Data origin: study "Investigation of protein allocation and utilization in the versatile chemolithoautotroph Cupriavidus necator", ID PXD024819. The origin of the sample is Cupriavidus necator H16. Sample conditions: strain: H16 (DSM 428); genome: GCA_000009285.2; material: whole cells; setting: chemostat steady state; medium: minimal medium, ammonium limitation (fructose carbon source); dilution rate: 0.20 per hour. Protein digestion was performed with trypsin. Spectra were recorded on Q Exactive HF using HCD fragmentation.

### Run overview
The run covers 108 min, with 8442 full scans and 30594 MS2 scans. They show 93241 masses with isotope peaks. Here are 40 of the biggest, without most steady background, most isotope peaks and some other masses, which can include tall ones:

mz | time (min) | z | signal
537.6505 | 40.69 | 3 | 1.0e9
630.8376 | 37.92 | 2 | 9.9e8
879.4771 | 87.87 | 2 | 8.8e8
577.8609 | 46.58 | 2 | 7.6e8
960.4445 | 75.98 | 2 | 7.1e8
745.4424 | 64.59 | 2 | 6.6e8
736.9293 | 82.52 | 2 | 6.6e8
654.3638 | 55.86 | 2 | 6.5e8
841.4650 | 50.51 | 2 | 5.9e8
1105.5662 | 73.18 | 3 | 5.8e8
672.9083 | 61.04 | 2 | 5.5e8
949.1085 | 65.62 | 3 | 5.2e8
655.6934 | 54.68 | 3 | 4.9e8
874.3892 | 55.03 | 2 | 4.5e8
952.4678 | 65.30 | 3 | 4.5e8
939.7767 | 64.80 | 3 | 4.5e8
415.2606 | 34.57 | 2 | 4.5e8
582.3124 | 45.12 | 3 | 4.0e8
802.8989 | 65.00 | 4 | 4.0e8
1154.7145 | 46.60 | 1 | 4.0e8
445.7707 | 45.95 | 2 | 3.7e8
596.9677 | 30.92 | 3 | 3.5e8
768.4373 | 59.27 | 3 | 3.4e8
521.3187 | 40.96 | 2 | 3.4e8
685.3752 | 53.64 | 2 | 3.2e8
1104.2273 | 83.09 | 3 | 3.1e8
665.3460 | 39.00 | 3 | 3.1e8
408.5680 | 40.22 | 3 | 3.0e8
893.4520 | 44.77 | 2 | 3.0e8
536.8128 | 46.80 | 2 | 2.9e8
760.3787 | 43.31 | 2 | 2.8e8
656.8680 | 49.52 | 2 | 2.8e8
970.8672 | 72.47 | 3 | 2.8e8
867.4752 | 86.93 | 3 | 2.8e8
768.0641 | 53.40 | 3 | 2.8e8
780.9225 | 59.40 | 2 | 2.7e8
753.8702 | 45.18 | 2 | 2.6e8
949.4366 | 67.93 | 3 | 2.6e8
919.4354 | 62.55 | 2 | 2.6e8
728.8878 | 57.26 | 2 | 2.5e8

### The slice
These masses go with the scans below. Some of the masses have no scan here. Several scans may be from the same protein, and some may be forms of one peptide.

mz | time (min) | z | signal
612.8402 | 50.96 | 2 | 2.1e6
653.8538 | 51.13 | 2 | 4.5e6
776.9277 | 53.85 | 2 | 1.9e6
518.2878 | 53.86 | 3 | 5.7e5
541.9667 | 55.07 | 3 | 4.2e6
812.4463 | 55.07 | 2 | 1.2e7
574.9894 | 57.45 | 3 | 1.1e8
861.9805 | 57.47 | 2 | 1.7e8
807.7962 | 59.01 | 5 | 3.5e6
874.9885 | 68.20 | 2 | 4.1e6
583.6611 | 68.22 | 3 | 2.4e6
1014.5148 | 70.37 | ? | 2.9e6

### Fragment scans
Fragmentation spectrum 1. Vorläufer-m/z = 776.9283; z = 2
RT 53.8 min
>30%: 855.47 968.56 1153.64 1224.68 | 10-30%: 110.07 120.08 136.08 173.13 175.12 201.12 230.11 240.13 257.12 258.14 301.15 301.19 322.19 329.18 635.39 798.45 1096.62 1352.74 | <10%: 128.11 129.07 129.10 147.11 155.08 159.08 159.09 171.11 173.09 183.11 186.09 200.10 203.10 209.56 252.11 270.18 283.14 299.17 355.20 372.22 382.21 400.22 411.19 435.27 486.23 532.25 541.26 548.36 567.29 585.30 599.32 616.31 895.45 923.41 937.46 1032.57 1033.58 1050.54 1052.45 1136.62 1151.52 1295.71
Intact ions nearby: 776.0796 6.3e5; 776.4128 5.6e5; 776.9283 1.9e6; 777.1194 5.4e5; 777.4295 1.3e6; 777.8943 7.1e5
Interpretation: VTGAAGQIGYSLLFR
Match probability: 99%
Marked peaks:
imm(F)	120.08
internal GA	129.07
imm(Y)	136.08
internal TG	159.08
internal IG	171.11
a2	173.13
y1	175.12
b2-H2O	183.11
internal GQ	186.09
internal GAA	200.10
b2	201.12
internal TGA	230.11
b3-H2O	240.13
internal AGQ	257.12
b3	258.14
internal GQI	299.17
internal TGAA	301.15
a4	301.19
y2	322.19
b4	329.18
a5	372.22
b5-H2O	382.21
b5	400.22
y3	435.27
y4	548.36
b7-H2O	567.29
b7	585.30
y5	635.39
y6	798.45
y7	855.47
y8	968.56
y9	1096.62
y10-NH3	1136.62
y10	1153.64
y11	1224.68
y12	1295.71
y13	1352.74

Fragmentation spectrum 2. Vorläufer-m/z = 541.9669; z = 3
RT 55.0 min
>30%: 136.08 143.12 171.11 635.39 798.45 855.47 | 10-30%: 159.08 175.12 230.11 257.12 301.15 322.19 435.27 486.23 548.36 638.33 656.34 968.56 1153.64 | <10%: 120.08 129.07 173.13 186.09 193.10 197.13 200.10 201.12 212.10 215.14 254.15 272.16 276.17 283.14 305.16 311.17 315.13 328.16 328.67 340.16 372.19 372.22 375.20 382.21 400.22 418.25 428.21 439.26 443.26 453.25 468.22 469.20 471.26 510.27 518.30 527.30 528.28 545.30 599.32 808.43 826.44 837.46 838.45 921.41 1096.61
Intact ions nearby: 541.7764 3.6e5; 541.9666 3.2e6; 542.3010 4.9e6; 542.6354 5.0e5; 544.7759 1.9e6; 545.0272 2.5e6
Against scan 1, this peptide measures about 71.04 Da heavier. Shared peaks include that scan's y3, y4, y5, y6, y7, y8, y9 and y10. Moved by the same mass: scan 1's b2 to 272.16 (b3 here), b4 to 400.22 (b5 here), b5 to 471.26 (b6 here), b7 to 656.34 (b8 here).
Interpretation: AVTGAAGQIGYSLLFR
Match probability: 99%
Marked peaks:
imm(F)	120.08
internal GA	129.07
imm(Y)	136.08
a2	143.12
internal TG	159.08
b2	171.11
internal VT-CO	173.13
y1	175.12
internal GQ	186.09
internal GAA	200.10
internal VT	201.12
internal TGA-H2O	212.10
internal TGA	230.11
b3-H2O	254.15
internal AGQ	257.12
b3	272.16
internal TGAA	301.15
y2-NH3	305.16
b4-H2O	311.17
y2	322.19
internal AAGQ	328.16
a5	372.22
b5-H2O	382.21
b5	400.22
y3-NH3	418.25
y3	435.27
a6	443.26
b6-H2O	453.25
b6	471.26
b7-H2O	510.27
b7	528.28
y4	548.36
y5	635.39
b8-H2O	638.33
b8	656.34
y6	798.45
b10-H2O	808.43
b10	826.44
y7-H2O	837.46
y7	855.47
y8	968.56
y9	1096.61
y10	1153.64

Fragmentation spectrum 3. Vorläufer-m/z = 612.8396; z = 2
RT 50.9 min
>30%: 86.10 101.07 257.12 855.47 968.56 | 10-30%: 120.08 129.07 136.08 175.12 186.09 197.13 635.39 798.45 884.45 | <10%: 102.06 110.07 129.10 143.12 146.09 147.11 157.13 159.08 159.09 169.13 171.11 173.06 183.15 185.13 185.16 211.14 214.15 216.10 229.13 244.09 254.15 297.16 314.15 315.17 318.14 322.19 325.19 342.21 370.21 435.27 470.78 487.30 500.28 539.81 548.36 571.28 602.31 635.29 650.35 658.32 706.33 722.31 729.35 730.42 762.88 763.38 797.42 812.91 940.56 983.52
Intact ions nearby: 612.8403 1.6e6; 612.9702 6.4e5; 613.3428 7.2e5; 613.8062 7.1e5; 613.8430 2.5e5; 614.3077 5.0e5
Compared with scan 1, the neutral mass is about 328.18 Da lighter. Recurring here: scan 1's y1, y2, y3, y4, y5, y6, y7 and y8. Shifted by that mass: scan 1's b7 to 257.12 (b3 here).
Interpretation: AGQIGYSLLFR
Match probability: 99%
Marked peaks:
imm(L/I)	86.10
a2	101.07
imm(F)	120.08
b2	129.07
imm(Y)	136.08
internal IG-CO	143.12
internal IG	171.11
y1	175.12
internal GQ	186.09
a3	229.13
b3	257.12
y2	322.19
a4	342.21
b4	370.21
y3	435.27
y9-H2O^2+	539.81
y4	548.36
y5	635.39
y6	798.45
y7	855.47
y8	968.56

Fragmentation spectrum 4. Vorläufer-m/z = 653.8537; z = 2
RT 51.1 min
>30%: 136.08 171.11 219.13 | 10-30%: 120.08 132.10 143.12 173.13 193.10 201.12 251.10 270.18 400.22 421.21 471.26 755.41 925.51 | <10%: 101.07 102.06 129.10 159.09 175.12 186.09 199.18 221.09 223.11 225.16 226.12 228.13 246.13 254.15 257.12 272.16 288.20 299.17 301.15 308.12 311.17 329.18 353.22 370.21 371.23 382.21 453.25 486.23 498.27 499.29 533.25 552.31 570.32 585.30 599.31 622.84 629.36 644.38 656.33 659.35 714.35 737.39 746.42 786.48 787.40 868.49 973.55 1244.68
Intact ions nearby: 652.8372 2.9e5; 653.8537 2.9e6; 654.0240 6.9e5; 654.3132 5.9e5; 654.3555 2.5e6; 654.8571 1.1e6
Interpretation: VAVTGAAGQIGYSL
Match probability: 99%
Marked peaks:
imm(Q)	101.07
y1	132.10
imm(Y)	136.08
a2	143.12
b2	171.11
internal GQ	186.09
internal GY-CO	193.10
y2-H2O	201.12
y2	219.13
internal GY	221.09
internal YS-CO	223.11
internal YS	251.10
internal AVT-H2O	254.15
internal AGQ	257.12
b3	270.18
internal AVT	272.16
internal GQI	299.17
internal TGAA	301.15
internal GYS	308.12
internal AVTG	329.18
b4-H2O	353.22
internal AGQI	370.21
b4	371.23
y4-H2O	421.21
b6	499.29
y5	552.31
b7	570.32
b9	755.41
b10	868.49
b11	925.51

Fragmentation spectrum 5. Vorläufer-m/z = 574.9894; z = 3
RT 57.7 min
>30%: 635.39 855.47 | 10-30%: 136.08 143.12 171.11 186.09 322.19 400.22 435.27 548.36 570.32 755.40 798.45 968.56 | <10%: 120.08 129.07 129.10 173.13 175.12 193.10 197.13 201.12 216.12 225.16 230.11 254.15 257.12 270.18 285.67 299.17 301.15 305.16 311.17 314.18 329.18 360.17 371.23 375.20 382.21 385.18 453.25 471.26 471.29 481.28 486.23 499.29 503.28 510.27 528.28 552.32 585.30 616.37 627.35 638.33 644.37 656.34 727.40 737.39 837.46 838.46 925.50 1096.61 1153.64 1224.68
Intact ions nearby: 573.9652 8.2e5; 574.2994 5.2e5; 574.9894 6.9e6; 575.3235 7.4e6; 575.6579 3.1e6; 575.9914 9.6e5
Relative to scan 2, this peptide measures about 99.07 Da heavier. Shared peaks include scan 2's y3, y4, y5, y6, y7, y8, y9 and y10. Moved by the same mass: that scan's b2 to 270.18 (b3 here), b3 to 371.23 (b4 here), b5 to 499.29 (b6 here), b6 to 570.32 (b7 here), b7 to 627.35 (b8 here).
Interpretation: VAVTGAAGQIGYSLLFR
Match probability: 99%
Marked peaks:
imm(F)	120.08
internal GA	129.07
imm(Y)	136.08
a2	143.12
b2	171.11
internal VT-CO	173.13
y1	175.12
internal GQ	186.09
internal VT	201.12
internal TGA	230.11
internal AGQ	257.12
b3	270.18
internal GQI	299.17
internal TGAA	301.15
y2-NH3	305.16
y2	322.19
internal AVTG	329.18
b4	371.23
y3	435.27
a6	471.29
b6-H2O	481.28
b6	499.29
y4	548.36
b7-H2O	552.32
b7	570.32
b8	627.35
y5	635.39
b9-H2O	737.39
b9	755.40
y6	798.45
y7-H2O	837.46
y7	855.47
b11	925.50
y8	968.56
y9	1096.61
y10	1153.64
y11	1224.68

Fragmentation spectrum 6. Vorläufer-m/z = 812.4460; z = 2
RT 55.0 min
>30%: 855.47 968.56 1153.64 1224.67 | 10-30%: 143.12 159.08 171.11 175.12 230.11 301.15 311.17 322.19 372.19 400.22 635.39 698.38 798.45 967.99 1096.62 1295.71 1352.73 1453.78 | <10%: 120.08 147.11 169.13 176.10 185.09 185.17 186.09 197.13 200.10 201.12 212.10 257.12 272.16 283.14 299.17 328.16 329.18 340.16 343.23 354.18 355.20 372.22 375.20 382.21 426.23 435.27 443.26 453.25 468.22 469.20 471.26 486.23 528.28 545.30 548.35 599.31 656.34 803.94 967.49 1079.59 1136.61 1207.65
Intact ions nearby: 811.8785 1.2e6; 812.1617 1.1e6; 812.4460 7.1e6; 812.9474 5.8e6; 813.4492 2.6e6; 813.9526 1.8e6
Same neutral mass as scan 2, at another charge and at about the same time. Recurring here: that scan's y3, y4, y5, y6, y7, y8, y9 and y10.
Interpretation: AVTGAAGQIGYSLLFR
Match probability: 99%
Marked peaks:
imm(F)	120.08
a2	143.12
internal TG	159.08
b2	171.11
y1	175.12
internal GQ	186.09
internal GAA	200.10
internal VT	201.12
internal TGA-H2O	212.10
internal TGA	230.11
internal AGQ	257.12
b3	272.16
internal GQI	299.17
internal TGAA	301.15
b4-H2O	311.17
y2	322.19
internal AAGQ	328.16
b4	329.18
a5	372.22
b5-H2O	382.21
b5	400.22
y3	435.27
a6	443.26
b6-H2O	453.25
b6	471.26
b7	528.28
y4	548.35
y5	635.39
b8	656.34
y6	798.45
parent-NH3^2+	803.94
y7	855.47
y8	968.56
y9-NH3	1079.59
y9	1096.62
y10-NH3	1136.61
y10	1153.64
y11-NH3	1207.65
y11	1224.67
y12	1295.71
y13	1352.73
y14	1453.78

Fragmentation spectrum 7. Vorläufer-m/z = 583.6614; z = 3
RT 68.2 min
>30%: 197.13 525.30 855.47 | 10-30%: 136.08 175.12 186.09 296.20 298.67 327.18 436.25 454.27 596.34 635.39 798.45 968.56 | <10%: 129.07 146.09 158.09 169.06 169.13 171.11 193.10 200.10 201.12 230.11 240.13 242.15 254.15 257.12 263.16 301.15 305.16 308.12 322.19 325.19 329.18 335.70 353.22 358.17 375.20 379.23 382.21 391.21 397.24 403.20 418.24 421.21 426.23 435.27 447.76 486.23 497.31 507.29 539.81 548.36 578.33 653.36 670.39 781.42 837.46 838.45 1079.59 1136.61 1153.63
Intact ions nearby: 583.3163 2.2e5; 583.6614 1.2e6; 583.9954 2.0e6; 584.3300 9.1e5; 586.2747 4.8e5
Against scan 5, this peptide measures about 26.02 Da heavier. Recurring here: that scan's y2, y3, y4, y5, y6, y7, y8 and y10. Shifted by that mass: that scan's b2 to 197.13, b3 to 296.20, b4 to 397.24, b6 to 525.30, b7 to 596.34.
Interpretation: [Delta:H(2)C(2)]-VAVTGAAGQIGYSLLFR
Match probability: 90%
Marked peaks:
internal GA	129.07
imm(Y)	136.08
y1-NH3	158.09
a2	169.13
internal AV	171.11
y1	175.12
internal GQ	186.09
b2	197.13
internal GAA	200.10
internal VT	201.12
internal TGA	230.11
internal QI	242.15
internal AGQ	257.12
b3	296.20
internal TGAA	301.15
y2-NH3	305.16
internal GYS	308.12
y2	322.19
internal AVTG	329.18
b4-H2O	379.23
y6-NH3^2+	391.21
b4	397.24
y3-NH3	418.24
internal IGYS	421.21
y3	435.27
b5-H2O	436.25
b5	454.27
a6	497.31
b6-H2O	507.29
b6	525.30
y9-H2O^2+	539.81
y4	548.36
b7-H2O	578.33
b7	596.34
y5	635.39
b8	653.36
b9	781.42
y6	798.45
y7-H2O	837.46
y7-NH3	838.45
y7	855.47
y8	968.56
y9-NH3	1079.59
y10-NH3	1136.61
y10	1153.63

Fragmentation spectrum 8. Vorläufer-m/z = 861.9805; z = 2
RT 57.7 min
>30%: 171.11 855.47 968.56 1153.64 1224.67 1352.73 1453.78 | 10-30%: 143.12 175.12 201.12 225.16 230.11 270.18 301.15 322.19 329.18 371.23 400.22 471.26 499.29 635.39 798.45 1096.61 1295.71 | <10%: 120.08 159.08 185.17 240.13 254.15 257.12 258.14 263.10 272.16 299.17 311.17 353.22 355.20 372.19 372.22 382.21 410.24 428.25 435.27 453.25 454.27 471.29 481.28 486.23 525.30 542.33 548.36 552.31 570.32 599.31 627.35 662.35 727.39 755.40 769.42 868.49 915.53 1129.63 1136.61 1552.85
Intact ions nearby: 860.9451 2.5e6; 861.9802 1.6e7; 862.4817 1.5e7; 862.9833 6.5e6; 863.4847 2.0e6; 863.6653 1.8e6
The same neutral mass as scan 5, at another charge and at about the same time. The peaks in common include scan 5's y4, y5, y6, y7, y8, y9, y10 and y11.
Interpretation: VAVTGAAGQIGYSLLFR
Match probability: 99%
Marked peaks:
imm(F)	120.08
a2	143.12
internal TG	159.08
b2	171.11
y1	175.12
internal VT	201.12
internal TGA	230.11
internal VTG-H2O	240.13
internal AVT-H2O	254.15
internal AGQ	257.12
internal VTG	258.14
b3	270.18
internal AVT	272.16
internal GQI	299.17
internal TGAA	301.15
y2	322.19
internal AVTG	329.18
b4-H2O	353.22
b4	371.23
b5-H2O	410.24
b5	428.25
y3	435.27
a6	471.29
b6-H2O	481.28
b6	499.29
a7	542.33
y4	548.36
b7-H2O	552.31
b7	570.32
b8	627.35
y5	635.39
y14^2+	727.39
b9	755.40
y6	798.45
y7	855.47
b10	868.49
y8	968.56
y9	1096.61
y10-NH3	1136.61
y10	1153.64
y11	1224.67
y12	1295.71
y13	1352.73
y14	1453.78
y15	1552.85

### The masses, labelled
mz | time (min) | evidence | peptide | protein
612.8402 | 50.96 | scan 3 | AGQIGYSLLFR | mdh
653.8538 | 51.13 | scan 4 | VAVTGAAGQIGYSL | mdh
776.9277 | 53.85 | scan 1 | VTGAAGQIGYSLLFR | mdh
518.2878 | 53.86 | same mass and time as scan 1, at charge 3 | VTGAAGQIGYSLLFR | mdh
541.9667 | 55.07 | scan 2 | AVTGAAGQIGYSLLFR | mdh
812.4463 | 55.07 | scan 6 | AVTGAAGQIGYSLLFR | mdh
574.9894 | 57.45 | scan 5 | VAVTGAAGQIGYSLLFR | mdh
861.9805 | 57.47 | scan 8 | VAVTGAAGQIGYSLLFR | mdh
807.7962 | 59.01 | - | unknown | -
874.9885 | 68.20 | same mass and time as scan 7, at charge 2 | [Delta:H(2)C(2)]-VAVTGAAGQIGYSLLFR | mdh
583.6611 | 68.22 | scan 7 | [Delta:H(2)C(2)]-VAVTGAAGQIGYSLLFR | mdh
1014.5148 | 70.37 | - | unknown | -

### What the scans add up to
- Scans 1, 2, 3, 4, 5, 6, 7 and 8: 5 peptides of Malate dehydrogenase (mdh, Q0K8F5). These scans cover residues 8-24 of its 327 residues.